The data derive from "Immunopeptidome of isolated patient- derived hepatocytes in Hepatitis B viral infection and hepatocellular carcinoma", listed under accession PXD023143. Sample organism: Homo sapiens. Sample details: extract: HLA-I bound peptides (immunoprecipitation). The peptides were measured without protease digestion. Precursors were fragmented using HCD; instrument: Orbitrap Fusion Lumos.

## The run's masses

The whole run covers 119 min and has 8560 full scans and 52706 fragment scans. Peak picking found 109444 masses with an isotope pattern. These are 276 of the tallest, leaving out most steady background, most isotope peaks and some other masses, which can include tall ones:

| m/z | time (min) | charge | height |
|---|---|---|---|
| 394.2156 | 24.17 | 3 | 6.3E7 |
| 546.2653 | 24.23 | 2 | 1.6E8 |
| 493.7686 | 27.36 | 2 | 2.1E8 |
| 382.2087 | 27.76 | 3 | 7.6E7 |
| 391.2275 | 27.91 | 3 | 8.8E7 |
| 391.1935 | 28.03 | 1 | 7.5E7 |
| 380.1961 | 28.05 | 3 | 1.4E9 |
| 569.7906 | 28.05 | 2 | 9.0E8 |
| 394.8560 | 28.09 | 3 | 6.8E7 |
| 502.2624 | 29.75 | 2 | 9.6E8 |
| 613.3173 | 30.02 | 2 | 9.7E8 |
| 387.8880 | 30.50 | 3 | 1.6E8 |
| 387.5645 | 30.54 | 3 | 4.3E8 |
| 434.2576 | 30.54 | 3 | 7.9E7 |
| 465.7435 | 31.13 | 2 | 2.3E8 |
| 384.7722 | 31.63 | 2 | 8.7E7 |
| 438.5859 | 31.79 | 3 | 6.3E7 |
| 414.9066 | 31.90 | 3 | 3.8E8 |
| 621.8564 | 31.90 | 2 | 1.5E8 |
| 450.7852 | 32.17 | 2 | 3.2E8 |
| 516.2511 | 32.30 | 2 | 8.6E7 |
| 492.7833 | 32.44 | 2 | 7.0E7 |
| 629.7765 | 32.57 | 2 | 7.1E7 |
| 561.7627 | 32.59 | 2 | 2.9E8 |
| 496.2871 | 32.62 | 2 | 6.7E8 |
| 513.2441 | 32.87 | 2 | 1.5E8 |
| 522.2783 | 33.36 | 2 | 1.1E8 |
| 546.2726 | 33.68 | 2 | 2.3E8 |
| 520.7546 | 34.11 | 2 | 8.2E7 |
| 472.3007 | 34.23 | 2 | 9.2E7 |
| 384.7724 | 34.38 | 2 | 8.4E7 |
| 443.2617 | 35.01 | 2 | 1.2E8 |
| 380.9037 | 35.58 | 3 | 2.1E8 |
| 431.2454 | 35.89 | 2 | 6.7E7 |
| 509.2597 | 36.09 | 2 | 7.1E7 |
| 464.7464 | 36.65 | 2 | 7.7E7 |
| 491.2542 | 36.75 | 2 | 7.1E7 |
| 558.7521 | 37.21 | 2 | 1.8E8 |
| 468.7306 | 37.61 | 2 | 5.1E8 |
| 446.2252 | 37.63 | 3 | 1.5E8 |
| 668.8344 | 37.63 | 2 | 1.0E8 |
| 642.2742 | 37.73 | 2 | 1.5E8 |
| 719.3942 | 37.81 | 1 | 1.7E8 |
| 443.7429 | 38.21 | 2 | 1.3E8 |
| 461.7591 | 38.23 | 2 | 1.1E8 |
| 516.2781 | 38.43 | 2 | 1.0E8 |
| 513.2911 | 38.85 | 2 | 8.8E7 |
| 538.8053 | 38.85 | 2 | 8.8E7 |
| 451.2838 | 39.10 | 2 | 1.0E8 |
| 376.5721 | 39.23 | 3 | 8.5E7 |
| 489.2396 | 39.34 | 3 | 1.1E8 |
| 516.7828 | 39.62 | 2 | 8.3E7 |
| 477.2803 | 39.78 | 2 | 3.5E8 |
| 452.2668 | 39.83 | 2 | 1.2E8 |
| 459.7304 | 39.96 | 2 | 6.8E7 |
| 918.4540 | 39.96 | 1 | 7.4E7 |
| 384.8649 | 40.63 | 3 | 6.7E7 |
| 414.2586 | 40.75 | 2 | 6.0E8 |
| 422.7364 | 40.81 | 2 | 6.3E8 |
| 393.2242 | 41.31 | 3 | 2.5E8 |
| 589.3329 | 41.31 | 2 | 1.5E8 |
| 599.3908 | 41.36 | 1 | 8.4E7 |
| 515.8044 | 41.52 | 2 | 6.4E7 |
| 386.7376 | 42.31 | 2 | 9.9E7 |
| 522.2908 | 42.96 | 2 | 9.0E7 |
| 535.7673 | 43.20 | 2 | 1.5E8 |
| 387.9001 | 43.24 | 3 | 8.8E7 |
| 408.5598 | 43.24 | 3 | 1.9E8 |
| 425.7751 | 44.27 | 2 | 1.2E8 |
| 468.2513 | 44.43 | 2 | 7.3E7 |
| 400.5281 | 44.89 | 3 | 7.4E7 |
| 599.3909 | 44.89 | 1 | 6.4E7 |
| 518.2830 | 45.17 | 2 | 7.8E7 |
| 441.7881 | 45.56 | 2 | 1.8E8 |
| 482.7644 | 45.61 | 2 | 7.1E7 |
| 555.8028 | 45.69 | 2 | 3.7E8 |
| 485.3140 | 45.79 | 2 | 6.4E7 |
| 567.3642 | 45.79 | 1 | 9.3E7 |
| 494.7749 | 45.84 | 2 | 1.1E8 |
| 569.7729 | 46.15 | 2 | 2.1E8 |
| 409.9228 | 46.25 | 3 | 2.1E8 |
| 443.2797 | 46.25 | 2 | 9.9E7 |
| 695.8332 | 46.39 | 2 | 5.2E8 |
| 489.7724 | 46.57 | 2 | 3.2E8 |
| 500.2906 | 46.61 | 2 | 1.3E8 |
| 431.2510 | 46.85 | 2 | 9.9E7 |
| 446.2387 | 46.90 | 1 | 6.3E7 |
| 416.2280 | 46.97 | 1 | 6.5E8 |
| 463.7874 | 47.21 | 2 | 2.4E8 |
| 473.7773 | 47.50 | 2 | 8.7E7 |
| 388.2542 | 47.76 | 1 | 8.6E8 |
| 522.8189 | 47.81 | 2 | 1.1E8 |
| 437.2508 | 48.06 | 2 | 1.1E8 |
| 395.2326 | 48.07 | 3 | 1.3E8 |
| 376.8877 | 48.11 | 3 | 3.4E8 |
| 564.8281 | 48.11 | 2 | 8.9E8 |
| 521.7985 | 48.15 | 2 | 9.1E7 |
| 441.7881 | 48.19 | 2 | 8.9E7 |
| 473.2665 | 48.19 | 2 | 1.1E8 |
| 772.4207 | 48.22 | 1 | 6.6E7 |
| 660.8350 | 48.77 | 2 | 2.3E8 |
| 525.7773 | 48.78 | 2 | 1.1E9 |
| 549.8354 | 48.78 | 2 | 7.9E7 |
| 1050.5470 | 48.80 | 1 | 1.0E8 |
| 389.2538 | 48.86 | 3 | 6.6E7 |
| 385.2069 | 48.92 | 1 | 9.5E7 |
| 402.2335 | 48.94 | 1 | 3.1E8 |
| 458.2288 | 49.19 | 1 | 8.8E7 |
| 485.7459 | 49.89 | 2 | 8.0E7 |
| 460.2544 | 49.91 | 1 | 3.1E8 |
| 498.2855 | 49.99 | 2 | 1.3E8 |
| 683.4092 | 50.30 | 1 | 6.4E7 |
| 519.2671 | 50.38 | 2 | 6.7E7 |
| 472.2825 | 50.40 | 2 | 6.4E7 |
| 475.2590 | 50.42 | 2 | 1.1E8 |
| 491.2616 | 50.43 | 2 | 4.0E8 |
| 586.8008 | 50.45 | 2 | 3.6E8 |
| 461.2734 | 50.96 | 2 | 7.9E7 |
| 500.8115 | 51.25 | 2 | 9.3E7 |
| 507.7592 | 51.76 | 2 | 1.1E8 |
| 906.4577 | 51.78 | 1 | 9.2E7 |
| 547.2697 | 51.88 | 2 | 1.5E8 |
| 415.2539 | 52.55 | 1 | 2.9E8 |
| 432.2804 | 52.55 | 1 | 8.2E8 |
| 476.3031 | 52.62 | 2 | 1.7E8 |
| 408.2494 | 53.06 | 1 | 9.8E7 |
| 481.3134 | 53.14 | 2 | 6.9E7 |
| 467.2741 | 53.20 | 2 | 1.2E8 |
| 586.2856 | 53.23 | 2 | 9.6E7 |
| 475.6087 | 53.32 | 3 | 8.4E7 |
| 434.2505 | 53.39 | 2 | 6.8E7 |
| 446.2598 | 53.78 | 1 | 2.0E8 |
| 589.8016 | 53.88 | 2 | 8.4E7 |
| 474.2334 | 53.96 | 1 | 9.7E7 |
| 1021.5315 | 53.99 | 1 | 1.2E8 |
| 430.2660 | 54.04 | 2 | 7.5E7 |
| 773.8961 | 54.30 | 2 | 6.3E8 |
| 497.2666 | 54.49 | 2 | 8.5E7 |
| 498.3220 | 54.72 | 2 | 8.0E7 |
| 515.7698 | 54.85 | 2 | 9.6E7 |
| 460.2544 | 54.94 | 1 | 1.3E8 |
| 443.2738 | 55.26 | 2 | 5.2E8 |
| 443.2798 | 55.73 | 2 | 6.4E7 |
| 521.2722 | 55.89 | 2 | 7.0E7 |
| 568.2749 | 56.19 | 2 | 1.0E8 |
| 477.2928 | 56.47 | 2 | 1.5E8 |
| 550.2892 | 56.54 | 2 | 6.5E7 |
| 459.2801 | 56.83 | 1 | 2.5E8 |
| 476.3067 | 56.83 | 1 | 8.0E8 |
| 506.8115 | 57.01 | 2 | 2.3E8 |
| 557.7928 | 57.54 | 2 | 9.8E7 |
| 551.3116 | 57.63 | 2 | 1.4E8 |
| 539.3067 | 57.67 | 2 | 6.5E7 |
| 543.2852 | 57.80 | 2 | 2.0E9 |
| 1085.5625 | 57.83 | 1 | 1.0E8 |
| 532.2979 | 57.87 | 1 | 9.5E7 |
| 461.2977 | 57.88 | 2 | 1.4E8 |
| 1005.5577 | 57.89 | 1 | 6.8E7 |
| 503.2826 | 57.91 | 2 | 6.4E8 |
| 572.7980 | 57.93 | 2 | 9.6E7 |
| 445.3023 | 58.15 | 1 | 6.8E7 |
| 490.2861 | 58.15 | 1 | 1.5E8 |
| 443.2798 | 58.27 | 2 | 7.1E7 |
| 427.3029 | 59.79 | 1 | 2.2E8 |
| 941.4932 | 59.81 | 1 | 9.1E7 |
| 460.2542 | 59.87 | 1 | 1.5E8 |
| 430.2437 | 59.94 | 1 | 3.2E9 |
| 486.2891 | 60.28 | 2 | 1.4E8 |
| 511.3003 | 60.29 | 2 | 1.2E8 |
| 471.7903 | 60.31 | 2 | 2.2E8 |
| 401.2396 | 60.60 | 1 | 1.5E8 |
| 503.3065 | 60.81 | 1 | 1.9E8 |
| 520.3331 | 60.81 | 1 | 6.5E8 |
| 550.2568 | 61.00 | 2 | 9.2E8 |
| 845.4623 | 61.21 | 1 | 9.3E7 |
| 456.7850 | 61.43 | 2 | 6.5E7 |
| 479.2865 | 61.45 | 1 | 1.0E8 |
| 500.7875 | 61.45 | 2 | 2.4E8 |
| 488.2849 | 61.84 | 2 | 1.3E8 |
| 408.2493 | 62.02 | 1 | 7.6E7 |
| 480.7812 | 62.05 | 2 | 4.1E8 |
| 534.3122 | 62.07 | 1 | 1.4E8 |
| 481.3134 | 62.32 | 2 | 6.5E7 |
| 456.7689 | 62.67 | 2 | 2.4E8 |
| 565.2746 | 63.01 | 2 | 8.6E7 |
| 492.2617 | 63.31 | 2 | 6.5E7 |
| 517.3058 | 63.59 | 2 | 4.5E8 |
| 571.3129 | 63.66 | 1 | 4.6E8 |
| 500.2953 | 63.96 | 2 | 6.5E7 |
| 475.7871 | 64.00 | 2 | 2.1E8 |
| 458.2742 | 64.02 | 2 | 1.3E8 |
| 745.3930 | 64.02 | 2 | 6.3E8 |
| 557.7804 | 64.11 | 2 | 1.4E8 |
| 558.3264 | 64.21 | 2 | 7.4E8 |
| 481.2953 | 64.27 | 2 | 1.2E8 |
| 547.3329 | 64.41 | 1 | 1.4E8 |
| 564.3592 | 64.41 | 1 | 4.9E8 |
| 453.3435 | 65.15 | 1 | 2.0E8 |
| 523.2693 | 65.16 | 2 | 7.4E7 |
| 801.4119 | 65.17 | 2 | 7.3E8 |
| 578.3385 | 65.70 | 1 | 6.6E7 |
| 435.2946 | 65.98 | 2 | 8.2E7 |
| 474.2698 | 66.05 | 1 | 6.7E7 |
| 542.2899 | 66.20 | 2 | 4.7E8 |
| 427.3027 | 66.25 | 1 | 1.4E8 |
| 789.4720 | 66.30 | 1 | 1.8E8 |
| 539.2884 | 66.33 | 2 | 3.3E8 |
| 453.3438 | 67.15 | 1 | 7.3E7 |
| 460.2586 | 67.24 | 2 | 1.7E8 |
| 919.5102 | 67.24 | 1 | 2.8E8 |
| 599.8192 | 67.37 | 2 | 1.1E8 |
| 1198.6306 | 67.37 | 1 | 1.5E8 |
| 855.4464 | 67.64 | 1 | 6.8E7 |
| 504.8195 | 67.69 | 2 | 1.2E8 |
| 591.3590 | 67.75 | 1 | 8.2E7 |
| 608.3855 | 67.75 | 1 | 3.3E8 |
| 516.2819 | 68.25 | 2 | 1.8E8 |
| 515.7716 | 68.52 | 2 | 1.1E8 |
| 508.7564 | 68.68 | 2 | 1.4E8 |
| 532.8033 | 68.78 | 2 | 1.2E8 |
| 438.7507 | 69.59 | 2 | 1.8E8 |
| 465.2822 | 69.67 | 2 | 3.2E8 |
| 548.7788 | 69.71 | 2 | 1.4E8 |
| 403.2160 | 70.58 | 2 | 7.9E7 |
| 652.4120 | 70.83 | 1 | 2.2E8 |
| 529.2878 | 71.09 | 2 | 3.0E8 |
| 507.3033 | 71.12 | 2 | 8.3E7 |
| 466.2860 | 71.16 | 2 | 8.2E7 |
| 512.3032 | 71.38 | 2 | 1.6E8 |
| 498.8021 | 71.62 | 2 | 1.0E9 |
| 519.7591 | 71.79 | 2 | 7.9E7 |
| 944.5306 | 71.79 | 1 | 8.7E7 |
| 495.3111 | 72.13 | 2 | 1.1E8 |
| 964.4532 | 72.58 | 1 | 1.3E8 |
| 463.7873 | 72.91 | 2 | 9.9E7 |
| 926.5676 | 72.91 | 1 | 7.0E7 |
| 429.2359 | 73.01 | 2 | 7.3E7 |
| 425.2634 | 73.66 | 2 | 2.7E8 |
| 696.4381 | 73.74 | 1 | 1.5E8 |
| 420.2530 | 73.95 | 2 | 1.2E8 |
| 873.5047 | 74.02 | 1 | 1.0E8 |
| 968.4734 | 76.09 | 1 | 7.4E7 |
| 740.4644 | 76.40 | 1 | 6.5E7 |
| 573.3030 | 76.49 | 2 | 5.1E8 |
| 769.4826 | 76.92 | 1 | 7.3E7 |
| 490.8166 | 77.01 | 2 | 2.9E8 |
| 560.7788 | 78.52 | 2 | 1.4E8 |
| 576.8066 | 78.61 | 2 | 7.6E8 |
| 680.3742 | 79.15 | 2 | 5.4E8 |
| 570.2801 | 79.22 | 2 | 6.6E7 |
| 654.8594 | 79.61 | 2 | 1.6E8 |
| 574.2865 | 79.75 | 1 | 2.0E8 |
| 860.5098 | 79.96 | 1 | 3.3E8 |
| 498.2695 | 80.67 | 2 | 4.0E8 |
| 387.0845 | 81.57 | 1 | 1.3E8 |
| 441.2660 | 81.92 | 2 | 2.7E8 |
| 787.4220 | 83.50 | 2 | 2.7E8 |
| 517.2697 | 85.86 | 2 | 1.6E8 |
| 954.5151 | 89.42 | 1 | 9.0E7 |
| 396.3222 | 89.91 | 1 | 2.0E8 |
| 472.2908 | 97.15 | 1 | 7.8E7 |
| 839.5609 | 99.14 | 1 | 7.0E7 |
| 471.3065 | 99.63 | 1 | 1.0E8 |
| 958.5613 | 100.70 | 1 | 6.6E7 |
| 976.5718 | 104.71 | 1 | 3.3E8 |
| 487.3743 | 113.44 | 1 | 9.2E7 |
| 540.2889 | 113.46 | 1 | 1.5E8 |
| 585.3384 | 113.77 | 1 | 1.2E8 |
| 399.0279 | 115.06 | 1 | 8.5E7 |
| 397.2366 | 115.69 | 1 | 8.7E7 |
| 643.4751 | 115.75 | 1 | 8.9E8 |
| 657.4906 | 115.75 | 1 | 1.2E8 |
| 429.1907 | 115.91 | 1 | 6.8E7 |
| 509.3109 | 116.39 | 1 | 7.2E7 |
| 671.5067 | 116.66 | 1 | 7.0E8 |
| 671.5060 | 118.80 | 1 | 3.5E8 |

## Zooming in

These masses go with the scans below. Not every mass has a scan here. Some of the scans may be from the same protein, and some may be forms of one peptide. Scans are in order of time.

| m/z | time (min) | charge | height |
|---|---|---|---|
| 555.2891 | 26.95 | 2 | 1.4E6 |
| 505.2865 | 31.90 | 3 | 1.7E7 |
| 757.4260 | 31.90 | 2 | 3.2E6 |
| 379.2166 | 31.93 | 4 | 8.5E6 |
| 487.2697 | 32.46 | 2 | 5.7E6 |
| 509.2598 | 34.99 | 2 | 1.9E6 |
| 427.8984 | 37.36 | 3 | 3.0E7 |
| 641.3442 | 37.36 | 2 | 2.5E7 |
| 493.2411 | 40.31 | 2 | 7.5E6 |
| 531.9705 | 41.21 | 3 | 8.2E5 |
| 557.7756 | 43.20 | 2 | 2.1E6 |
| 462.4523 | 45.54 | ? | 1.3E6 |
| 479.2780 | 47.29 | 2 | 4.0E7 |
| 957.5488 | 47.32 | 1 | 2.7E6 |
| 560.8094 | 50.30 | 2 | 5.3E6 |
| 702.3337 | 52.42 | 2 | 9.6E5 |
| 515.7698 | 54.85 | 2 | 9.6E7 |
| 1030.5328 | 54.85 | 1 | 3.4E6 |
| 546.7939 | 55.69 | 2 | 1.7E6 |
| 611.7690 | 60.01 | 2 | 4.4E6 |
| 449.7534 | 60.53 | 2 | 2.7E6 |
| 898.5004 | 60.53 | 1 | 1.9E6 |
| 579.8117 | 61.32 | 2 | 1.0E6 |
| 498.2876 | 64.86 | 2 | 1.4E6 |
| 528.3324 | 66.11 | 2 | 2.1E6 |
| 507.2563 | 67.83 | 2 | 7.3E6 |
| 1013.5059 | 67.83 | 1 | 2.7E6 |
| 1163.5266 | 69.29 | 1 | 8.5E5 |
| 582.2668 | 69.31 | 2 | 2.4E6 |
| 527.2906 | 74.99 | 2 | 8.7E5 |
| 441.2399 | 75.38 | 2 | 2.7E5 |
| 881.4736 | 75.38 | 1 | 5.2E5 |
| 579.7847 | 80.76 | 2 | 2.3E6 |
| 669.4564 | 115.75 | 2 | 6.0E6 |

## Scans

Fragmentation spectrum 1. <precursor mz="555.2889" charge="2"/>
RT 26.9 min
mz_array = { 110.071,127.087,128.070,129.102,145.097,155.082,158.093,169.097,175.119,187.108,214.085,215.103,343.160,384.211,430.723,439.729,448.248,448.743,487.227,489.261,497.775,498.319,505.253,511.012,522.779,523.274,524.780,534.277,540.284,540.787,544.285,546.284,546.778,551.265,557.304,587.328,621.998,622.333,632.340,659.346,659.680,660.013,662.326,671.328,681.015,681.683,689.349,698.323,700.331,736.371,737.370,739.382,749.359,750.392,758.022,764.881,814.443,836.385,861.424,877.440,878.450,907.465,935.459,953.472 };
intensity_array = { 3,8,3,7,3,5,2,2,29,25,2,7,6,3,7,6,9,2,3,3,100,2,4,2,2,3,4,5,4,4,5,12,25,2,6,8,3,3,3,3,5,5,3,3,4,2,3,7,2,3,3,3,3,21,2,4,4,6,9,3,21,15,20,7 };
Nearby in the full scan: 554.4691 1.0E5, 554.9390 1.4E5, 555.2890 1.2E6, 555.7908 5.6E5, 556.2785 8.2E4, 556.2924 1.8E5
Suggested sequence: DVQYRSSVR, high
Protein: FRAS1-related extracellular matrix protein 2 (FREM2, Q5SZK8)
Marked peaks: 497.775 [y8++], 175.119 [y1], 187.108 [a2], 546.778 [precursor-NH3++], 878.450 [y7-NH3], 750.392 [y6-NH3], 935.459 [b8], 907.465 [a8], 546.284 [precursor-H2O++], 448.248 [y4], 587.328 [y5-NH3], 215.103 [b2], 343.160 [b3], 439.729 [y7-NH3++], 836.385 [b7], 662.326 [b5], 489.261 [y8-NH3++], 384.211 [y6++], 749.359 [b6], 158.093 [y1-NH3]

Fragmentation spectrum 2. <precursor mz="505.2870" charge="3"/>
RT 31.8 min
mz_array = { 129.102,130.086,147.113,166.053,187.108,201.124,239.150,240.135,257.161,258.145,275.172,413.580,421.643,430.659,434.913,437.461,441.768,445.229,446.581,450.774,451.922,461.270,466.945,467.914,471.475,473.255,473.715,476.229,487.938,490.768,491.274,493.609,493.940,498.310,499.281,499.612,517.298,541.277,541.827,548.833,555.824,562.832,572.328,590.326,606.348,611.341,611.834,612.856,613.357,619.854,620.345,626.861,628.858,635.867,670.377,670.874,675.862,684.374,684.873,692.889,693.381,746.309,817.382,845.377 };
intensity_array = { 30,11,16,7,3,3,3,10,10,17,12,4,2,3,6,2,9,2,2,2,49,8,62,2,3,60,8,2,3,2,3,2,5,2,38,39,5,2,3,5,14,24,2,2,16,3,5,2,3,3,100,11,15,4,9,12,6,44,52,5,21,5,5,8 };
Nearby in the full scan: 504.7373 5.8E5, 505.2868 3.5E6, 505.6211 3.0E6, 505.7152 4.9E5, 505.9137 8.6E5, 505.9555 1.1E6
Suggested sequence: DVRKRVQDLEQK, high
Protein: Signal transducer and activator of transcription 3 (STAT3, P40763)
Marked peaks: 620.345 [b10++], 466.945 [y11+++], 684.873 [b11++ 13C], 684.374 [b11++], 499.612 [precursor-NH3+++], 499.281 [b8++], 129.102 [y1-H2O], 258.145 [y2-NH3], 147.113 [y1], 555.824 [b9++], 275.172 [y2], 130.086 [y1-NH3], 257.161 [y2-H2O], 441.768 [b7++], 675.862 [b11-NH3++], 517.298 [y4], 611.834 [b10-NH3++], 491.274 [b8-NH3++ 13C], 187.108 [a2], 611.341 [b10-H2O++], 490.768 [b8-NH3++], 572.328 [y9++]

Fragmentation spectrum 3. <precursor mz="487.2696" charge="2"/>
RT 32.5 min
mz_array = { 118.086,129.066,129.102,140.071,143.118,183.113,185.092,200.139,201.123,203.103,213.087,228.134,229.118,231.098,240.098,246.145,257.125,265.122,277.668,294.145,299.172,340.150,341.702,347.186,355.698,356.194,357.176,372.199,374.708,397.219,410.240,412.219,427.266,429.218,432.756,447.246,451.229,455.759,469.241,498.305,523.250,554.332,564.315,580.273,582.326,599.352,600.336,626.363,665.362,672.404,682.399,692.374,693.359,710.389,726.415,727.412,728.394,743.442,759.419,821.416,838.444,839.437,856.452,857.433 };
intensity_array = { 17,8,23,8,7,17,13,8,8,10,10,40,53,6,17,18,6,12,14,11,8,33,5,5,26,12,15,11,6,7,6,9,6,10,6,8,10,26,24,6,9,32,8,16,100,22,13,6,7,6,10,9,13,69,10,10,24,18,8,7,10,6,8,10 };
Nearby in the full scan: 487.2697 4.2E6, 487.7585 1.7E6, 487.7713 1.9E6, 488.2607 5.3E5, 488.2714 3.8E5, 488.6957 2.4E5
Suggested sequence: ETAKGIQQV, high
Protein: GTPase IMAP family member 8 (GIMAP8, Q8ND71)
Marked peaks: 582.326 [b6-H2O], 710.389 [b7-H2O], 229.118 [y2-NH3], 228.134 [y2-H2O], 355.698 [b7-H2O++], 469.241 [b5-H2O], 728.394 [b7], 743.442 [y7], 246.145 [y2], 118.086 [y1], 357.176 [y3-NH3], 600.336 [b6], 356.194 [y3-H2O], 838.444 [b8-H2O], 213.087 [b2-H2O], 726.415 [y7-NH3], 203.103 [a2], 412.219 [b4-H2O], 200.139 [int. AK], 299.172 [int. GIQ], 856.452 [b8], 427.266 [int. KGIQ], 231.098 [b2], 672.404 [y6], 257.125 [int. QQ]

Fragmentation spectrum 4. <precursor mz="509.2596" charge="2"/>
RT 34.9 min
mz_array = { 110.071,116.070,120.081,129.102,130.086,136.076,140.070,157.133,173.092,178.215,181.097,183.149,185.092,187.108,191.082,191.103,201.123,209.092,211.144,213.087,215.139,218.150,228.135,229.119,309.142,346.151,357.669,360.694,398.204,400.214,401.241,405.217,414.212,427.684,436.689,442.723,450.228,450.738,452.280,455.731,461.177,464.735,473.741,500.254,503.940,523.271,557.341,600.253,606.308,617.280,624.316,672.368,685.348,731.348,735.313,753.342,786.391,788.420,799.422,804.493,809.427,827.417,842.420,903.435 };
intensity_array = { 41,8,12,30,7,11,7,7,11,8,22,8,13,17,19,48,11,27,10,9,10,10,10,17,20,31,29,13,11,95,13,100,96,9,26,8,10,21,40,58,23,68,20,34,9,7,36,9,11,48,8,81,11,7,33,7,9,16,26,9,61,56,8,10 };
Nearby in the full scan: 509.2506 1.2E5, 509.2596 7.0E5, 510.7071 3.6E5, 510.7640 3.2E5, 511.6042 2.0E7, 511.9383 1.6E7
Suggested sequence: [-17.0265]-QPHDRPLTA, high
Protein: Retinoic acid-induced protein 1 (RAI1, Q7Z5J4)
Marked peaks: 405.217 [y7++], 414.212 [b7++], 672.368 [y6], 464.735 [b8++], 809.427 [y7], 455.731 [b8-H2O++], 827.417 [b7], 191.103 [y2], 617.280 [b5], 110.071 [imm. H], 557.341 [y5], 500.254 [precursor-H2O++], 346.151 [b3], 357.669 [b6++], 209.092 [b2], 799.422 [a7], 461.177 [b4], 181.097 [a2], 309.142 [b5++], 191.082 [b2-H2O], 401.241 [y4], 173.092 [y2-H2O], 215.139 [int. LT], 211.144 [int. PL], 600.253 [b5-NH3], 183.149 [int. PL-CO]

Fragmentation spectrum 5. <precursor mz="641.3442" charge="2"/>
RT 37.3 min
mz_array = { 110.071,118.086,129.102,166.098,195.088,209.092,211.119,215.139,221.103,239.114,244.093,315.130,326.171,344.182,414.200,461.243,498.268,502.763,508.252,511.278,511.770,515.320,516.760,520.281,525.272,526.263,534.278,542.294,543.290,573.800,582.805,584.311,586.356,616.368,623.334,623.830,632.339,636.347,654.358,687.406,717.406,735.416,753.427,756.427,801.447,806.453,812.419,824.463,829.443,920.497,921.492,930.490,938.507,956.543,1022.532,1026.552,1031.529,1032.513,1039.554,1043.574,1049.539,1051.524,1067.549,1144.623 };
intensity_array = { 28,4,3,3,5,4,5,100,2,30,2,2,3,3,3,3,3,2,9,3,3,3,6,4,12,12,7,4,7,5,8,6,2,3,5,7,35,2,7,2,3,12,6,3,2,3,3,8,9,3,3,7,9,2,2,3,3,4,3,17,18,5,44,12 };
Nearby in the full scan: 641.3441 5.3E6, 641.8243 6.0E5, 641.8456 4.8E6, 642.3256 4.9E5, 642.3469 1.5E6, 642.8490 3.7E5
Suggested sequence: HTSSLKVANEPV, high
Protein: Delta-1-pyrroline-5-carboxylate dehydrogenase, mitochondrial (ALDH4A1, P30038)
Marked peaks: 215.139 [y2], 1067.549 [b10], 632.339 [precursor-H2O++], 239.114 [b2], 110.071 [imm. H], 1049.539 [b10-H2O], 1043.574 [y10], 1144.623 [y11], 526.263 [b5], 525.272 [b10-H2O++], 735.416 [b7-H2O], 508.252 [b5-H2O], 938.507 [b9], 582.805 [b11++], 824.463 [b8], 534.278 [b10++], 654.358 [b6], 753.427 [b7], 573.800 [b11-H2O++], 211.119 [a2], 118.086 [y1], 921.492 [b9-H2O 13C], 414.200 [int. VANE], 806.453 [b8-H2O], 1039.554 [a10], 498.268 [a5], 920.497 [b9-H2O], 461.243 [b9-NH3++], 756.427 [y7], 344.182 [y3], 1026.552 [y10-NH3], 326.171 [y3-H2O], 956.543 [y9], 315.130 [int. ANE], 636.347 [b6-H2O], 221.103 [b2-H2O], 244.093 [int. NE]

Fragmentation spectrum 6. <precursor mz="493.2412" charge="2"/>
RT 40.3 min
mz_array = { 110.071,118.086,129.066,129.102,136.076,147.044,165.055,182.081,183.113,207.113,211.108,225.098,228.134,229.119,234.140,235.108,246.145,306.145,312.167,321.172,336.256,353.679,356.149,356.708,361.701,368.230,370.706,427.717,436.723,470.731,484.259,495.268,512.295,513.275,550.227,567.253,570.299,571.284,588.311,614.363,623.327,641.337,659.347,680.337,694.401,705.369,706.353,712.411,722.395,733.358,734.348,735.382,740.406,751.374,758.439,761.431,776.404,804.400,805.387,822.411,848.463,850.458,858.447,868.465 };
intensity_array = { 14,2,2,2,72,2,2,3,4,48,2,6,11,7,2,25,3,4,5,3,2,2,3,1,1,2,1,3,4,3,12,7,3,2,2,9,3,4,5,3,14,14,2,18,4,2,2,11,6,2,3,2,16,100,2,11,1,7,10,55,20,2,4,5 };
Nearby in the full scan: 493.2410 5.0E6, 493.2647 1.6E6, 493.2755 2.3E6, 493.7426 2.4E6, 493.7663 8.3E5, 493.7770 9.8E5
Suggested sequence: YAAIRDNY, high
Protein: Ras-related protein Ral-A (RALA, P11233) (or a close relative)
Marked peaks: 751.374 [y6], 136.076 [imm. Y], 822.411 [y7], 207.113 [a2], 235.108 [b2], 680.337 [y5], 805.387 [y7-NH3], 567.253 [y4], 804.400 [b7], 306.145 [b3], 182.081 [y1], 734.348 [y6-NH3], 550.227 [y4-NH3], 733.358 [y6-H2O], 776.404 [a7]
Looks chimeric with: EQRVQVQV/2 at m/z 493.28, with 118.086 [y1], 246.145 [y2], 513.275 [b4], 641.337 [b5], 740.406 [b6], 868.465 [b7]

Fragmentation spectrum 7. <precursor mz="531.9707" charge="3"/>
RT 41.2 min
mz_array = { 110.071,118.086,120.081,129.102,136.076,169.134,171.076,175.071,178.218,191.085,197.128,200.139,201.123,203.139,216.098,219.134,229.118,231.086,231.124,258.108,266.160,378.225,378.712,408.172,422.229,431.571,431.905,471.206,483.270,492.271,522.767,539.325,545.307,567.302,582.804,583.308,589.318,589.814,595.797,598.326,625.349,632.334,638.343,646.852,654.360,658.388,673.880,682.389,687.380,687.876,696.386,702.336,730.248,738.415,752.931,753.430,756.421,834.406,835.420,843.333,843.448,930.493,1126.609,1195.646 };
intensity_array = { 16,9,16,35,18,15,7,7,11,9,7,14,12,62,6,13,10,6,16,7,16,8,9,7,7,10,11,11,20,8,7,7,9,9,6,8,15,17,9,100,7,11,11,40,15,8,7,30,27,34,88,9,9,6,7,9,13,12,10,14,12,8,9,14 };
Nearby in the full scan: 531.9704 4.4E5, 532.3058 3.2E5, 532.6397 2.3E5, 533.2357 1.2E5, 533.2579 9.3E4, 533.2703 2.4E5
Suggested sequence: KHTSSLKVANEPVLA, fairly high
Protein: Delta-1-pyrroline-5-carboxylate dehydrogenase, mitochondrial (ALDH4A1, P30038)
Marked peaks: 598.326 [b11++], 696.386 [b13++], 203.139 [y2], 646.852 [b12++], 687.876 [b13-NH3++], 687.380 [b13-H2O++], 589.814 [b11-NH3++], 110.071 [imm. H], 266.160 [b2], 654.360 [b6], 169.134 [int. PV-CO], 589.318 [b11-H2O++], 1195.646 [b11], 201.123 [int. SL], 638.343 [b12-NH3++], 753.430 [b14++ 13C], 752.931 [b14++], 197.128 [int. PV], 175.071 [int. SS]

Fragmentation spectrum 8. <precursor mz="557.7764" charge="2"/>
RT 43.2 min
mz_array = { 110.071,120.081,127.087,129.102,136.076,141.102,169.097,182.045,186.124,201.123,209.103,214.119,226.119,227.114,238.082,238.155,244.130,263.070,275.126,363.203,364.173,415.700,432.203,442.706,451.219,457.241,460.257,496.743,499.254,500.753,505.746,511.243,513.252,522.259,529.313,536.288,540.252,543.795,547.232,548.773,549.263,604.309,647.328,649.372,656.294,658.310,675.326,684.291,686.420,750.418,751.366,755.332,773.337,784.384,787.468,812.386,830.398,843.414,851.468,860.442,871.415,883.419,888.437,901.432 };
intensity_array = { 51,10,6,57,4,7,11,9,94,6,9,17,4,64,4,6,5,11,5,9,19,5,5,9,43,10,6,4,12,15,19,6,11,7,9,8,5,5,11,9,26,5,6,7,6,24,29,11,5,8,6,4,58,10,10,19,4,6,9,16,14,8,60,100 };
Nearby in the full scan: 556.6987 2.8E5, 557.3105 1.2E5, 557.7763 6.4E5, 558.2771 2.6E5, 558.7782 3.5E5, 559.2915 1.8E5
Suggested sequence: NVKDFFHHA, high
Protein: GPI ethanolamine phosphate transferase 1 (PIGN, O95427)
Marked peaks: 901.432 [y7], 186.124 [a2], 227.114 [y2], 888.437 [b7], 773.337 [y6], 110.071 [imm. H], 451.219 [y7++], 549.263 [precursor-NH3++], 658.310 [y5], 364.173 [y3], 214.119 [b2], 860.442 [a7], 500.753 [y8++], 871.415 [b7-NH3], 547.232 [int. DFFH], 513.252 [b8++], 457.241 [b4], 120.081 [imm. F], 548.773 [precursor-H2O++], 209.103 [y2-H2O], 442.706 [y7-NH3++], 883.419 [y7-H2O], 511.243 [y4], 604.309 [b5], 244.130 [int. KD], 432.203 [int. FFH], 275.126 [int. HH], 755.332 [y6-H2O]

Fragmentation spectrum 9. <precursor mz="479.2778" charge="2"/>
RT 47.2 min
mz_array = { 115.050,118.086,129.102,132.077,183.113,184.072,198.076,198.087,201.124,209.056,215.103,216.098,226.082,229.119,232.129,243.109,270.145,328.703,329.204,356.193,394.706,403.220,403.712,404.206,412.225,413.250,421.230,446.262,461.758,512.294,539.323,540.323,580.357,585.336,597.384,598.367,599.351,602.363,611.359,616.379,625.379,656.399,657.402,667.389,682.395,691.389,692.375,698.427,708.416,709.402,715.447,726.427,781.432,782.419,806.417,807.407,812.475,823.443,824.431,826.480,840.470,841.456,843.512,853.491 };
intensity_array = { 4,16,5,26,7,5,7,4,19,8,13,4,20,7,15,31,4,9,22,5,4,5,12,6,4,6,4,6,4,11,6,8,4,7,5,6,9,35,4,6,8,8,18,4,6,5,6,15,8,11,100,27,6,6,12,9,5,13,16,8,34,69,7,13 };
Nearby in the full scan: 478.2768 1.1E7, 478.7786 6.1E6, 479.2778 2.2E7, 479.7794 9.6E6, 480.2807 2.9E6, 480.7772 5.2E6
Suggested sequence: NQIRLTNV, high
Protein: Ribosome maturation protein SBDS (SBDS, Q9Y3A5)
Marked peaks: 715.447 [y6], 602.363 [y5], 840.470 [b7], 243.109 [b2], 726.427 [b6], 226.082 [b2-NH3], 118.086 [y1], 698.427 [y6-NH3], 232.129 [y2], 823.443 [b7-NH3], 215.103 [y2-NH3], 512.294 [b4], 709.402 [b6-NH3], 826.480 [y7-NH3], 625.379 [b5], 708.416 [b6-H2O], 843.512 [y7], 585.336 [y5-NH3], 446.262 [y4], 413.250 [y7-H2O++], 356.193 [b3], 597.384 [a5], 812.475 [a7], 412.225 [b7-NH3++], 216.098 [int. TN], 198.087 [int. TN-H2O]

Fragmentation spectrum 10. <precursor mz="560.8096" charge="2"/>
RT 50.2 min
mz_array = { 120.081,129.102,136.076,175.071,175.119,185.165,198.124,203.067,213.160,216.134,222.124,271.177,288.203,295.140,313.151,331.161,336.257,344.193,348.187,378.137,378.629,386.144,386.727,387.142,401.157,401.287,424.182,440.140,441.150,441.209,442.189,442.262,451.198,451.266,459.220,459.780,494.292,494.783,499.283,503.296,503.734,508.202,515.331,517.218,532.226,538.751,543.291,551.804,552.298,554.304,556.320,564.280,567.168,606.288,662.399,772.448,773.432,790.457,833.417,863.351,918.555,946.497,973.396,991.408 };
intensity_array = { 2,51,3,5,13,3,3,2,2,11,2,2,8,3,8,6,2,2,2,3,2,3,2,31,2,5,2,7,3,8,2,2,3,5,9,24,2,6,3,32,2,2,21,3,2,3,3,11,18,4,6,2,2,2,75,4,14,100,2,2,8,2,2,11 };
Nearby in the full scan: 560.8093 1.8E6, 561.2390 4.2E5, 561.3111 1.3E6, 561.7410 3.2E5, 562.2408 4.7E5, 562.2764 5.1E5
Suggested sequence: DSKQFNILR, high
Protein: GPI ethanolamine phosphate transferase 1 (PIGN, O95427)
Marked peaks: 790.457 [y6], 662.399 [y5], 503.296 [y8++], 459.780 [y7++], 515.331 [y4], 552.298 [precursor-NH3++], 773.432 [y6-NH3], 175.119 [y1], 551.804 [precursor-H2O++], 216.134 [int. SK], 459.220 [b4], 288.203 [y2], 313.151 [b3-H2O], 918.555 [y7], 441.209 [b4-H2O], 494.783 [y8-NH3++], 331.161 [b3], 401.287 [y3], 175.071 [a2], 451.266 [y7-NH3++], 198.124 [int. SK-H2O], 344.193 [int. SKQ], 442.189 [b4-NH3], 271.177 [y2-NH3], 120.081 [imm. F], 494.292 [y8-H2O++], 606.288 [b5], 833.417 [b7], 946.497 [b8], 203.067 [b2]

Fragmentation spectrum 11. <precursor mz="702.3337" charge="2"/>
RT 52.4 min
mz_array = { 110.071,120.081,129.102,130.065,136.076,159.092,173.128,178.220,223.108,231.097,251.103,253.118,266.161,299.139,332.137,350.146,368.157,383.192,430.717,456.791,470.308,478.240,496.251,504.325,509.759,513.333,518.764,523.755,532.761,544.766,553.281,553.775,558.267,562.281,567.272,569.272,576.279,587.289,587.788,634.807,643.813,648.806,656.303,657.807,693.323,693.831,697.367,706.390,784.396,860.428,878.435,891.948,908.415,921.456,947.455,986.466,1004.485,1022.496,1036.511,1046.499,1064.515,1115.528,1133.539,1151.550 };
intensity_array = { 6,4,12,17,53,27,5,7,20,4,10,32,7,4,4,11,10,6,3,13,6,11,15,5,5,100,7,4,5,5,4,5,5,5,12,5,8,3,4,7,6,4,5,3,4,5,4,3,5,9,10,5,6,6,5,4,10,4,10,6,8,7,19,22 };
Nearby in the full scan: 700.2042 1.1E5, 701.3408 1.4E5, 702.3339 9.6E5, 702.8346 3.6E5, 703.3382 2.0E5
Suggested sequence: ETHKPLGDWSYA, high
Protein: Delta-1-pyrroline-5-carboxylate dehydrogenase, mitochondrial (ALDH4A1, P30038)
Marked peaks: 136.076 [imm. Y], 253.118 [y2], 159.092 [imm. W], 1151.550 [b10], 223.108 [int. SY-CO], 1133.539 [b10-H2O], 496.251 [b4], 567.272 [b10-H2O++], 478.240 [b4-H2O], 350.146 [b3-H2O], 878.435 [b8], 368.157 [b3], 251.103 [int. SY], 1036.511 [y9], 860.428 [b8-H2O], 576.279 [b10++], 1064.515 [b9], 266.161 [int. HK], 518.764 [y9++], 383.192 [int. PLGD], 1046.499 [b9-H2O], 908.415 [y8], 110.071 [imm. H], 656.303 [int. PLGDWS], 693.831 [precursor-H2O++ 13C], 532.761 [b9++], 509.759 [y9-H2O++], 569.272 [int. PLGDW], 648.806 [b11-H2O++], 523.755 [b9-H2O++], 693.323 [precursor-H2O++], 231.097 [b2], 587.788 [y10++ 13C], 587.289 [y10++], 657.807 [b11++], 706.390 [b6], 430.717 [b8-H2O++]

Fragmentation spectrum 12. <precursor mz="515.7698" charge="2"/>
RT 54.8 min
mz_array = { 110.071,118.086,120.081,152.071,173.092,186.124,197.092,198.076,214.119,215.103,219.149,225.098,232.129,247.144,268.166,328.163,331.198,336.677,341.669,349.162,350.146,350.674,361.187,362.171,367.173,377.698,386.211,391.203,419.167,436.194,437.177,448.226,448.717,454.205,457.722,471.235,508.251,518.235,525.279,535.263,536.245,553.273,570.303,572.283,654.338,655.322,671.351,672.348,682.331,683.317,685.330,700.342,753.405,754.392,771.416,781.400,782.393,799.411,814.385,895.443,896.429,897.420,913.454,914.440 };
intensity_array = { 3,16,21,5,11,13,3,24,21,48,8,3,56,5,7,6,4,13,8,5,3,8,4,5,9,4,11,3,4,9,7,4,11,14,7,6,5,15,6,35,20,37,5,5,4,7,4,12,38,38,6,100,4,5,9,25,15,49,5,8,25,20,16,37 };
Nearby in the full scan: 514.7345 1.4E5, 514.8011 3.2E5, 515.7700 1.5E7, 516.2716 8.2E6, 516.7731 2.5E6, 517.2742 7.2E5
Suggested sequence: QTHSVFVNV, high
Protein: Ribosome maturation protein SBDS (SBDS, Q9Y3A5)
Marked peaks: 700.342 [b6], 232.129 [y2], 799.411 [b7], 215.103 [y2-NH3], 682.331 [b6-H2O], 683.317 [b6-NH3], 553.273 [b5], 535.263 [b5-H2O], 781.400 [b7-H2O], 896.429 [b8-NH3], 120.081 [imm. F], 214.119 [y2-H2O], 536.245 [b5-NH3], 118.086 [y1], 913.454 [b8], 454.205 [b4], 672.348 [a6], 448.717 [b8-NH3++], 436.194 [b4-H2O], 771.416 [a7], 367.173 [b3], 341.669 [b6-H2O++], 219.149 [int. VF-CO], 350.674 [b6++], 895.443 [b8-H2O], 437.177 [b4-NH3], 471.235 [int. HSVF], 525.279 [a5], 349.162 [b3-H2O], 247.144 [int. VF], 361.187 [int. FVN], 448.226 [b8-H2O++], 331.198 [y3], 350.146 [b3-NH3], 391.203 [b7-H2O++], 225.098 [int. HS], 110.071 [imm. H]

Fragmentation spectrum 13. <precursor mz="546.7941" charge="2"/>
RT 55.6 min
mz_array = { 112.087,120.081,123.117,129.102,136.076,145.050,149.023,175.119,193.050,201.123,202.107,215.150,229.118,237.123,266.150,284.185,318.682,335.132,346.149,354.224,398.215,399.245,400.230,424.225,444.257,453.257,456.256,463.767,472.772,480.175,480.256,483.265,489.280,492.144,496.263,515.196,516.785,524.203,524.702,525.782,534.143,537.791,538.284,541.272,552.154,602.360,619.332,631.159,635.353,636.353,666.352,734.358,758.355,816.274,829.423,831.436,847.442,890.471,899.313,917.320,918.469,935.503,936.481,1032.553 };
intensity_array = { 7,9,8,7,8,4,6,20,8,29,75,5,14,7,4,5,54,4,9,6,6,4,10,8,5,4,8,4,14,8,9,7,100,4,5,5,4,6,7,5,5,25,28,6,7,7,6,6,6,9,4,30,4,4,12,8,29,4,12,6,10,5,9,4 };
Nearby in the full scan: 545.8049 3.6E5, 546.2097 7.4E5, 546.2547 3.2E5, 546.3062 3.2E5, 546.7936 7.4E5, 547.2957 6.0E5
Suggested sequence: DLIDRAFSR, high
Protein: Threonine synthase-like 2 (THNSL2, Q86YJ6)
Marked peaks: 489.280 [y8++], 318.682 [y5++], 734.358 [y6-NH3], 201.123 [a2], 847.442 [y7-NH3], 538.284 [precursor-NH3++], 537.791 [precursor-H2O++], 175.119 [y1], 229.118 [b2], 918.469 [b8], 120.081 [imm. F], 636.353 [y5], 480.256 [y4], 831.436 [b7], 424.225 [y7-NH3++], 456.256 [int. IDRA], 112.087 [imm. R-NH3], 619.332 [y5-NH3], 890.471 [a8], 666.352 [b6-H2O]

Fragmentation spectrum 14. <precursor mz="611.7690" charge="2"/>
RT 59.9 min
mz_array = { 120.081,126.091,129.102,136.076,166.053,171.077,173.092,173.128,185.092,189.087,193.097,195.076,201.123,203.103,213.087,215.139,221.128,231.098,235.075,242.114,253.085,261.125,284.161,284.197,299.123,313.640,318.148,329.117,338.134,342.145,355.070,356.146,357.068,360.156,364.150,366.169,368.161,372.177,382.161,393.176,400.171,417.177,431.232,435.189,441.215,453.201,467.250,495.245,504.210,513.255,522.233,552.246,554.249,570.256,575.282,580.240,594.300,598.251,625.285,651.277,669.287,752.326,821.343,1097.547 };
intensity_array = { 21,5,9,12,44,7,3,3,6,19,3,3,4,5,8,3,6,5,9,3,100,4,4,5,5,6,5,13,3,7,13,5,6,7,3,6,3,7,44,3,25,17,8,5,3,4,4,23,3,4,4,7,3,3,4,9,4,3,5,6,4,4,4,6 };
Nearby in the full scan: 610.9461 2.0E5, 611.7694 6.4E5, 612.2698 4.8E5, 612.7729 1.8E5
Suggested sequence: ETFGYATSISM[+15.9949], high
Protein: Transmembrane protein 94 (TMEM94, Q12767)
Marked peaks: 253.085 [y2], 166.053 [y1], 120.081 [imm. F], 189.087 [y2-CH4SO], 417.177 [b4-H2O], 136.076 [imm. Y], 235.075 [y2-H2O], 580.240 [b5-H2O], 213.087 [b2-H2O], 360.156 [b3-H2O], 651.277 [b6-H2O], 366.169 [y3], 231.098 [b2], 625.285 [y6], 203.103 [a2], 435.189 [b4], 453.201 [y4], 201.123 [int. SI], 752.326 [b7-H2O], 669.287 [b6], 173.128 [int. SI-CO], 570.256 [a5], 393.176 [int. GYAT], 173.092 [int. AT], 368.161 [int. FGY], 598.251 [b5], 554.249 [y5]

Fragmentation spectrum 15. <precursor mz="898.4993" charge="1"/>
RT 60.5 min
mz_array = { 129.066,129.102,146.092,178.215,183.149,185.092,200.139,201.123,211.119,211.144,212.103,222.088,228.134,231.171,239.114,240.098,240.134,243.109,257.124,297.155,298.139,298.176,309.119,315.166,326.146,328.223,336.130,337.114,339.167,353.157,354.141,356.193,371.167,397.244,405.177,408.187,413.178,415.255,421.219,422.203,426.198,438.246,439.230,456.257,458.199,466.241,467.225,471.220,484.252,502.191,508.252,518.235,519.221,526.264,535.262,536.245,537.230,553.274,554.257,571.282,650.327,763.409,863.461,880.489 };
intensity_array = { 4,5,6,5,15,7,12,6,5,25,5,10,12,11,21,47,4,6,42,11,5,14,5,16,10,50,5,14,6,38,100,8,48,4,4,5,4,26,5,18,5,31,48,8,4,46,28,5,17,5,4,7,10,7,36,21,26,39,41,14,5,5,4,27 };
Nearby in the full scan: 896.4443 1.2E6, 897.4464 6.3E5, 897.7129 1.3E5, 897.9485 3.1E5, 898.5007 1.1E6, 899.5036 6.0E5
Suggested sequence: QQNISPLV, high
Protein: Tumor necrosis factor ligand superfamily member 10 (TNFSF10, P50591)
Marked peaks: 328.223 [y3], 371.167 [b3], 466.241 [b4-H2O], 257.124 [b2], 554.257 [b5-NH3], 553.274 [b5-H2O], 467.225 [b4-NH3], 880.489 [precursor-H2O], 415.255 [y4], 484.252 [b4], 315.166 [int. NIS], 571.282 [b5], 298.176 [int. ISP], 231.171 [y2], 297.155 [int. NIS-H2O], 456.257 [a4], 356.193 [int. QNI], 763.409 [b7-H2O], 650.327 [b6-H2O], 397.244 [y4-H2O]

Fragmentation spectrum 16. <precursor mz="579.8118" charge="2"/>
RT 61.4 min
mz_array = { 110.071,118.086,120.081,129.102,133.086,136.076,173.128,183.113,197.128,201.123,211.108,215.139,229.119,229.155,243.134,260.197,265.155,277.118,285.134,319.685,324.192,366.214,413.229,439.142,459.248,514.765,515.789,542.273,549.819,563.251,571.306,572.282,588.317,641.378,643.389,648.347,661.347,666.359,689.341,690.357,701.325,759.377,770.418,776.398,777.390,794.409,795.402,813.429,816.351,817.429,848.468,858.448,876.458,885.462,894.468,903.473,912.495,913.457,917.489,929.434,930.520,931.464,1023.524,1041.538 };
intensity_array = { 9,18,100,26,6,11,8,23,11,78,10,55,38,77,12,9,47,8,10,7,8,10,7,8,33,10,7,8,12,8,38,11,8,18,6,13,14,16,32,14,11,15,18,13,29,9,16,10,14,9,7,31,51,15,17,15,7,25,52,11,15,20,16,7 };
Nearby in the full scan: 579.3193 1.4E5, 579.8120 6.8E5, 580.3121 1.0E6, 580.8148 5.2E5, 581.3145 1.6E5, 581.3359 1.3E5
Suggested sequence: EVLQTHSVFV, high
Protein: Ribosome maturation protein SBDS (SBDS, Q9Y3A5)
Marked peaks: 120.081 [imm. F], 201.123 [a2], 876.458 [b8-H2O], 265.155 [y2], 571.306 [b5], 229.119 [b2], 777.390 [b7-H2O], 118.086 [y1], 894.468 [b8], 795.402 [b7], 1023.524 [b9-H2O], 690.357 [b6-H2O], 211.108 [b2-H2O], 110.071 [imm. H], 817.429 [y7], 588.317 [y5], 324.192 [b3-H2O], 1041.538 [b9], 912.495 [y8-H2O]

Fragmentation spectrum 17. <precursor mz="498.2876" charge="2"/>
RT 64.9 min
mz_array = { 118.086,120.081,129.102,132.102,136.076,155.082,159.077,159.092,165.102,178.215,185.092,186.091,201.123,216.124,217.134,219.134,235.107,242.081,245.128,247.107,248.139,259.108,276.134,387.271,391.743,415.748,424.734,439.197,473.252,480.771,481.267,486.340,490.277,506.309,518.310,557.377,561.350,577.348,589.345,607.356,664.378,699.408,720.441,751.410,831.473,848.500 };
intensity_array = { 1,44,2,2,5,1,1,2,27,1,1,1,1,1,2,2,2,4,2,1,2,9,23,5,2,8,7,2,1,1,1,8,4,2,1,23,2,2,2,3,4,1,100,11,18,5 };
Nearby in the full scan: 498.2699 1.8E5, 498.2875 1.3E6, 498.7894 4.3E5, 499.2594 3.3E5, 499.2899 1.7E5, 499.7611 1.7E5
Suggested sequence: FQYAVRVI, high
Protein: Gamma-tubulin complex component 3 (TUBGCP3, Q96CW5)
Marked peaks: 720.441 [y6], 120.081 [imm. F], 557.377 [y5], 276.134 [b2], 831.473 [y7-NH3], 259.108 [b2-NH3], 486.340 [y4], 136.076 [imm. Y], 387.271 [y3], 848.500 [y7], 490.277 [int. YAVR], 439.197 [b3], 235.107 [int. YA], 248.139 [a2], 132.102 [y1]
Looks chimeric with: FPSSAFLRA/2 at m/z 498.27, with 245.128 [b2], 506.309 [y4], 577.348 [y5], 664.378 [y6], 751.410 [y7]

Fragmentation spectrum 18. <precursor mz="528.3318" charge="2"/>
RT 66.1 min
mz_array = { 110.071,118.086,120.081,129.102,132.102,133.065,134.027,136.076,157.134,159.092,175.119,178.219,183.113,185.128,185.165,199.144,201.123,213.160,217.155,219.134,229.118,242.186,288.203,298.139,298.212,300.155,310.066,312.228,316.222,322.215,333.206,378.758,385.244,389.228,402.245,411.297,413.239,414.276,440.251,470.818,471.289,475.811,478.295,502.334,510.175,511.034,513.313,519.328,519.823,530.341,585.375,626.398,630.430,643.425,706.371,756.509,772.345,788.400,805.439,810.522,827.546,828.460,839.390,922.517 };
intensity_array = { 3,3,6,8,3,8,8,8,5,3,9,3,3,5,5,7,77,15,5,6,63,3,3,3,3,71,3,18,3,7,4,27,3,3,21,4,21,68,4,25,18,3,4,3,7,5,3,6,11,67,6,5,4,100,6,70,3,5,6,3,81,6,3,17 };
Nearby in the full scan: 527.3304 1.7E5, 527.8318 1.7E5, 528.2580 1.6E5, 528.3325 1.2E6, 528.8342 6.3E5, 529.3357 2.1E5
Suggested sequence: DLALLKNLR, high
Protein: Protein LYRIC (MTDH, Q86UE4)
Marked peaks: 643.425 [y5], 827.546 [y7], 201.123 [a2], 300.155 [b3], 756.509 [y6], 414.276 [y7++], 530.341 [y4], 229.118 [b2], 378.758 [y6++], 470.818 [y8++], 402.245 [y3], 413.239 [b4], 519.823 [precursor-NH3++], 175.119 [y1], 322.215 [y5++], 519.328 [precursor-H2O++], 185.128 [int. LA], 157.134 [int. LA-CO], 626.398 [y5-NH3], 411.297 [int. LALL], 288.203 [y2], 513.313 [y4-NH3], 242.186 [int. LK], 298.212 [int. LAL], 385.244 [a4], 810.522 [y7-NH3]

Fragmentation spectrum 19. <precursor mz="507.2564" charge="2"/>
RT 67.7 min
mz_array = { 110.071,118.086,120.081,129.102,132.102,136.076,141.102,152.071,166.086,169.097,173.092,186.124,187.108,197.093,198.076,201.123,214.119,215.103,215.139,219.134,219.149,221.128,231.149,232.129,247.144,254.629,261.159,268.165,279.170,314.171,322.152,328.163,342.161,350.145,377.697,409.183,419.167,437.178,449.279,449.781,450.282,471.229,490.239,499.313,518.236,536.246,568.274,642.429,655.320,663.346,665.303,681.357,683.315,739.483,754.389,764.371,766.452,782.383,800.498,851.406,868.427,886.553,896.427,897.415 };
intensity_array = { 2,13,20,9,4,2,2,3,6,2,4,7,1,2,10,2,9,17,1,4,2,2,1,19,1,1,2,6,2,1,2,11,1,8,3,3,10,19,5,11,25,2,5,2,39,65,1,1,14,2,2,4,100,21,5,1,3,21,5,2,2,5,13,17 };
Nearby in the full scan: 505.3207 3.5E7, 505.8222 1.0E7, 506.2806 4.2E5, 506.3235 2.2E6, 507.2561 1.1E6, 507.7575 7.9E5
Relative to scan 12, the neutral mass is about 17.03 Da lighter. Recurring here: that scan's y1 and y2. Moved by the same mass, divided by the ion's charge: scan 12's b3 to 350.145, b4 to 437.178, b5 to 536.246, b6 to 683.315, b6++ to 342.161.
Suggested sequence: [-17.0265]-QTHSVFVNV, high
Protein: Ribosome maturation protein SBDS (SBDS, Q9Y3A5)
Marked peaks: 683.315 [b6], 536.246 [b5], 518.236 [b5-H2O], 782.383 [b7], 120.081 [imm. F], 232.129 [y2], 437.178 [b4], 215.103 [y2-NH3], 655.320 [a6], 118.086 [y1], 896.427 [b8], 419.167 [b4-H2O], 214.119 [y2-H2O], 350.145 [b3], 754.389 [a7], 409.183 [a4], 169.097 [int. SV-H2O], 665.303 [b6-H2O], 322.152 [a3], 868.427 [a8], 219.149 [int. VF-CO], 110.071 [imm. H], 314.171 [y3-NH3], 342.161 [b6++], 764.371 [b7-H2O], 187.108 [int. SV], 247.144 [int. VF]

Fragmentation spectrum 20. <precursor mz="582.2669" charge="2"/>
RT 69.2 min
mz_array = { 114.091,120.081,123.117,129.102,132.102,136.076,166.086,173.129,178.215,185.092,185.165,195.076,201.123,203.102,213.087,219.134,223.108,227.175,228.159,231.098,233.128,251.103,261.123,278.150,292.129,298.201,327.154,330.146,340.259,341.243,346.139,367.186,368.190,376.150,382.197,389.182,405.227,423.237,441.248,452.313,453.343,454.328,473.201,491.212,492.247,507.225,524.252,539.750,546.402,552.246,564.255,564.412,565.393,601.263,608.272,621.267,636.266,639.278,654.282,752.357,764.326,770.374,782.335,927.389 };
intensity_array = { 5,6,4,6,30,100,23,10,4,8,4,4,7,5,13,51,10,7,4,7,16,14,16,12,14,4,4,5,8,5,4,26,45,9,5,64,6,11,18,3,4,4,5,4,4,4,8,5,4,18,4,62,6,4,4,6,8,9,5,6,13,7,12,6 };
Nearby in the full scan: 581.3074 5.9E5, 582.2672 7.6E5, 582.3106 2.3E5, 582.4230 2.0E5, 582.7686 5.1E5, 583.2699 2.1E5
Suggested sequence: ETYPYQYSL, high
Protein: FRAS1-related extracellular matrix protein 2 (FREM2, Q5SZK8)
Marked peaks: 136.076 [imm. Y], 389.182 [int. PYQ], 219.134 [y2], 132.102 [y1], 552.246 [int. YPYQ], 764.326 [b6-H2O], 213.087 [b2-H2O], 782.335 [b6], 639.278 [int. PYQYS], 376.150 [b3-H2O], 636.266 [b5-H2O], 201.123 [y2-H2O], 770.374 [y6], 231.098 [b2], 927.389 [b7-H2O], 752.357 [y6-H2O], 382.197 [y3], 473.201 [b4-H2O], 203.102 [a2], 114.091 [y1-H2O], 654.282 [b5], 491.212 [b4], 492.247 [y4-H2O]

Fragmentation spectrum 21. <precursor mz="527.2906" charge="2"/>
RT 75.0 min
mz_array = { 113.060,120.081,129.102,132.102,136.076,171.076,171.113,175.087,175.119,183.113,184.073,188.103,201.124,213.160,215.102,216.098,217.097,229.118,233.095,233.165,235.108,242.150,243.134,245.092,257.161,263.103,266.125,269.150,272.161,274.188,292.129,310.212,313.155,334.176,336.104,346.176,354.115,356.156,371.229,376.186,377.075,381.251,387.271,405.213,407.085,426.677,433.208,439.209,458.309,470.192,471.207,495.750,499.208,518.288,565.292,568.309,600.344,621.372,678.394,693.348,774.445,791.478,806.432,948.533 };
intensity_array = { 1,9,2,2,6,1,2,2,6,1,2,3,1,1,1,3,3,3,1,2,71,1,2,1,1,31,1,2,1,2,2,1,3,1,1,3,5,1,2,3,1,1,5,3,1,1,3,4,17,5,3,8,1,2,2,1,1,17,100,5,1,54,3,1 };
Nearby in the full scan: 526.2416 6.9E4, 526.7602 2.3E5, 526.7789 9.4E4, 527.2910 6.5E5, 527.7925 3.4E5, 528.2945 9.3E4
Suggested sequence: DFLGYAIVR, high
Protein: Ethanolamine kinase 1 (ETNK1, Q9HBU6)
Marked peaks: 678.394 [y6], 235.108 [a2], 791.478 [y7], 263.103 [b2], 458.309 [y4], 621.372 [y5], 120.081 [imm. F], 175.119 [y1], 136.076 [imm. Y], 387.271 [y3], 433.208 [b4], 376.186 [b3], 405.213 [a4], 274.188 [y2], 171.113 [int. LG], 292.129 [int. GYA], 518.288 [precursor-H2O++], 257.161 [y2-NH3], 213.160 [int. IV], 774.445 [y7-NH3], 245.092 [b2-H2O], 334.176 [int. LGY]

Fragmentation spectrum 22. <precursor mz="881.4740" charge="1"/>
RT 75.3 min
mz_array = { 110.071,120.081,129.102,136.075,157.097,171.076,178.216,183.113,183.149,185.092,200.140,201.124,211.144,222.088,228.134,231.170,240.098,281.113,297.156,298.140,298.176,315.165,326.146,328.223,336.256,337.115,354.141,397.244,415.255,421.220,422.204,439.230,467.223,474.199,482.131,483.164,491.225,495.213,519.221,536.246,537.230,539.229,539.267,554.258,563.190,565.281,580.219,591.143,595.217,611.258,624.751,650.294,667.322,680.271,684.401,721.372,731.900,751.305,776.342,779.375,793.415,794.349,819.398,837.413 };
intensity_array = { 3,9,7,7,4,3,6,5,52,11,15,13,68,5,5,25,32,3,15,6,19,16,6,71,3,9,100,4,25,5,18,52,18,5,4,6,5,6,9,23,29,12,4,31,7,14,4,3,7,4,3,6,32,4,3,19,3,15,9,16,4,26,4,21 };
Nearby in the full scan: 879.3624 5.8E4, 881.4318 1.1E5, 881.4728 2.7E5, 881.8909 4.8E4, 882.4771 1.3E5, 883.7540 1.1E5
Against scan 15, the neutral mass is about 17.03 Da lighter. Recurring here: that scan's y2, y3 and y4. Shifted by that mass: that scan's b2 to 240.098, b3 to 354.141, b4 to 467.223, b5 to 554.258.
Suggested sequence: [-17.0265]-QQNISPLV, high
Protein: Tumor necrosis factor ligand superfamily member 10 (TNFSF10, P50591)
Marked peaks: 354.141 [b3], 328.223 [y3], 439.230 [a4], 240.098 [b2], 554.258 [b5], 537.230 [b5-NH3], 415.255 [y4], 231.170 [y2], 536.246 [b5-H2O], 298.176 [int. ISP], 467.223 [b4], 315.165 [int. NIS], 297.156 [int. NIS-H2O], 326.146 [a3], 397.244 [y4-H2O]

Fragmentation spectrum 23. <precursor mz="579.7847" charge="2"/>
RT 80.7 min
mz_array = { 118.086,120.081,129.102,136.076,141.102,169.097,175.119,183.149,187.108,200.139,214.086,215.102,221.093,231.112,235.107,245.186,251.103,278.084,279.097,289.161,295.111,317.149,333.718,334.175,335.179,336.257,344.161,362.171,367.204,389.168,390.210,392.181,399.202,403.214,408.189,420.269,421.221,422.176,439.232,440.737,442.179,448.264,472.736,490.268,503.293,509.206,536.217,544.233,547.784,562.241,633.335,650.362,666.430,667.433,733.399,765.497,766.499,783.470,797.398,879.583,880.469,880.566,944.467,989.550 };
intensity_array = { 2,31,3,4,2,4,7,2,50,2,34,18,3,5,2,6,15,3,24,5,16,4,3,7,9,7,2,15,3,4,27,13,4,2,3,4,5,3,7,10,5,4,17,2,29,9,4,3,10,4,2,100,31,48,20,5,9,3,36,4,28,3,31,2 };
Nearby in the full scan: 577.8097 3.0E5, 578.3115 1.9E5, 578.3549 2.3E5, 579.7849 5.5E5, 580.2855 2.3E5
Suggested sequence: DVFM[+15.9949]FLTNR, high
Protein: Procollagen-lysine,2-oxoglutarate 5-dioxygenase 1 (PLOD1, Q02809)
Marked peaks: 650.362 [y5], 187.108 [a2], 797.398 [y6], 120.081 [imm. F], 944.467 [y7], 503.293 [y4], 880.469 [y7-CH4SO], 390.210 [y3], 733.399 [y6-CH4SO], 215.102 [b2], 472.736 [y7++], 295.111 [int. FM[+15.9949]], 362.171 [b3], 440.737 [y7-CH4SO++], 547.784 [precursor-CH4SO++], 509.206 [b4], 334.175 [a3], 175.119 [y1], 289.161 [y2], 442.179 [int. FM[+15.9949]F], 399.202 [y6++], 367.204 [y6-CH4SO++], 344.161 [b3-H2O], 633.335 [y5-NH3]

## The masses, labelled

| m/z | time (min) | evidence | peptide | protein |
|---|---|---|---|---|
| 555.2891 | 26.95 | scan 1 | DVQYRSSVR | FREM2 |
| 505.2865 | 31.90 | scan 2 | DVRKRVQDLEQK | STAT3 |
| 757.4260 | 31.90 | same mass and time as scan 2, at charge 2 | DVRKRVQDLEQK | STAT3 |
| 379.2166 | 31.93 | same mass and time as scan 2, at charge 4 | DVRKRVQDLEQK | STAT3 |
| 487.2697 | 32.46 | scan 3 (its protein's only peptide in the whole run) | ETAKGIQQV | GIMAP8 (rests on one peptide) |
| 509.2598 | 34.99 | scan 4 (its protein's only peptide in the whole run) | [-17.0265]-QPHDRPLTA | RAI1 (rests on one peptide) |
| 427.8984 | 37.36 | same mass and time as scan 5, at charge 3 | HTSSLKVANEPV | ALDH4A1 |
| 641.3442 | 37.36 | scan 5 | HTSSLKVANEPV | ALDH4A1 |
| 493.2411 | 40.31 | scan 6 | YAAIRDNY | RALA (or a close relative) |
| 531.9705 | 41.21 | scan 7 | KHTSSLKVANEPVLA | ALDH4A1 |
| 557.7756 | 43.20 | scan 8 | NVKDFFHHA | PIGN |
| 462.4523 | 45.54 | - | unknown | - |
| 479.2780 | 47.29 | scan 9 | NQIRLTNV | SBDS |
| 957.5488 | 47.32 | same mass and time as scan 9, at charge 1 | NQIRLTNV | SBDS |
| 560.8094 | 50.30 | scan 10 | DSKQFNILR | PIGN |
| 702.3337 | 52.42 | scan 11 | ETHKPLGDWSYA | ALDH4A1 |
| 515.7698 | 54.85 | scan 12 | QTHSVFVNV | SBDS |
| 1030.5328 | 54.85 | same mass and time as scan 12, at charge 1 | QTHSVFVNV | SBDS |
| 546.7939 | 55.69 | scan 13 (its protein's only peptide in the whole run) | DLIDRAFSR | THNSL2 (rests on one peptide) |
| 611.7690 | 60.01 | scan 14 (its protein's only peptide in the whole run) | ETFGYATSISM[+15.9949] | TMEM94 (rests on one peptide) |
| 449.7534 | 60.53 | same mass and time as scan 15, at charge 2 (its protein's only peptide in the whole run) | QQNISPLV | TNFSF10 (rests on one peptide) |
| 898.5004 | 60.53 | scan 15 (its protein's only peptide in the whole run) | QQNISPLV | TNFSF10 (rests on one peptide) |
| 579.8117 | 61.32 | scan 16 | EVLQTHSVFV | SBDS |
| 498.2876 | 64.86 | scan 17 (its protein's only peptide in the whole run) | FQYAVRVI | TUBGCP3 (rests on one peptide) |
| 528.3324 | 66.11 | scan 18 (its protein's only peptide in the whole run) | DLALLKNLR | MTDH (rests on one peptide) |
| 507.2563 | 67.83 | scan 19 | [-17.0265]-QTHSVFVNV | SBDS |
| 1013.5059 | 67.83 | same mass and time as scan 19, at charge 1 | [-17.0265]-QTHSVFVNV | SBDS |
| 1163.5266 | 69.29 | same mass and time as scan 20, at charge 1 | ETYPYQYSL | FREM2 |
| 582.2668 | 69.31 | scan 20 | ETYPYQYSL | FREM2 |
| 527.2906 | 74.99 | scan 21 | DFLGYAIVR | ETNK1 |
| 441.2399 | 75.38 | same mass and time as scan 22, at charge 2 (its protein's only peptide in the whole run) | [-17.0265]-QQNISPLV | TNFSF10 (rests on one peptide) |
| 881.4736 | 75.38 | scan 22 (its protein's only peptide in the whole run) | [-17.0265]-QQNISPLV | TNFSF10 (rests on one peptide) |
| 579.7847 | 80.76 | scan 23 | DVFM[+15.9949]FLTNR | PLOD1 |
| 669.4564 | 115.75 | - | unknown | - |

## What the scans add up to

- Scans 1 and 20: 2 peptides of FRAS1-related extracellular matrix protein 2 (FREM2, Q5SZK8). These scans cover residues 2155-2163 and 2608-2616 of its 3169 residues.
- Scans 5, 7 and 11: 3 peptides of Delta-1-pyrroline-5-carboxylate dehydrogenase, mitochondrial (ALDH4A1, P30038). These scans cover residues 25-39 and 549-560 of its 563 residues.
- Scans 8 and 10: 2 peptides of GPI ethanolamine phosphate transferase 1 (PIGN, O95427). These scans cover residues 181-189 and 395-403 of its 931 residues.
- Scans 9, 12, 16 and 19: 3 peptides of Ribosome maturation protein SBDS (SBDS, Q9Y3A5). These scans cover residues 8-15 and 49-60 of its 250 residues.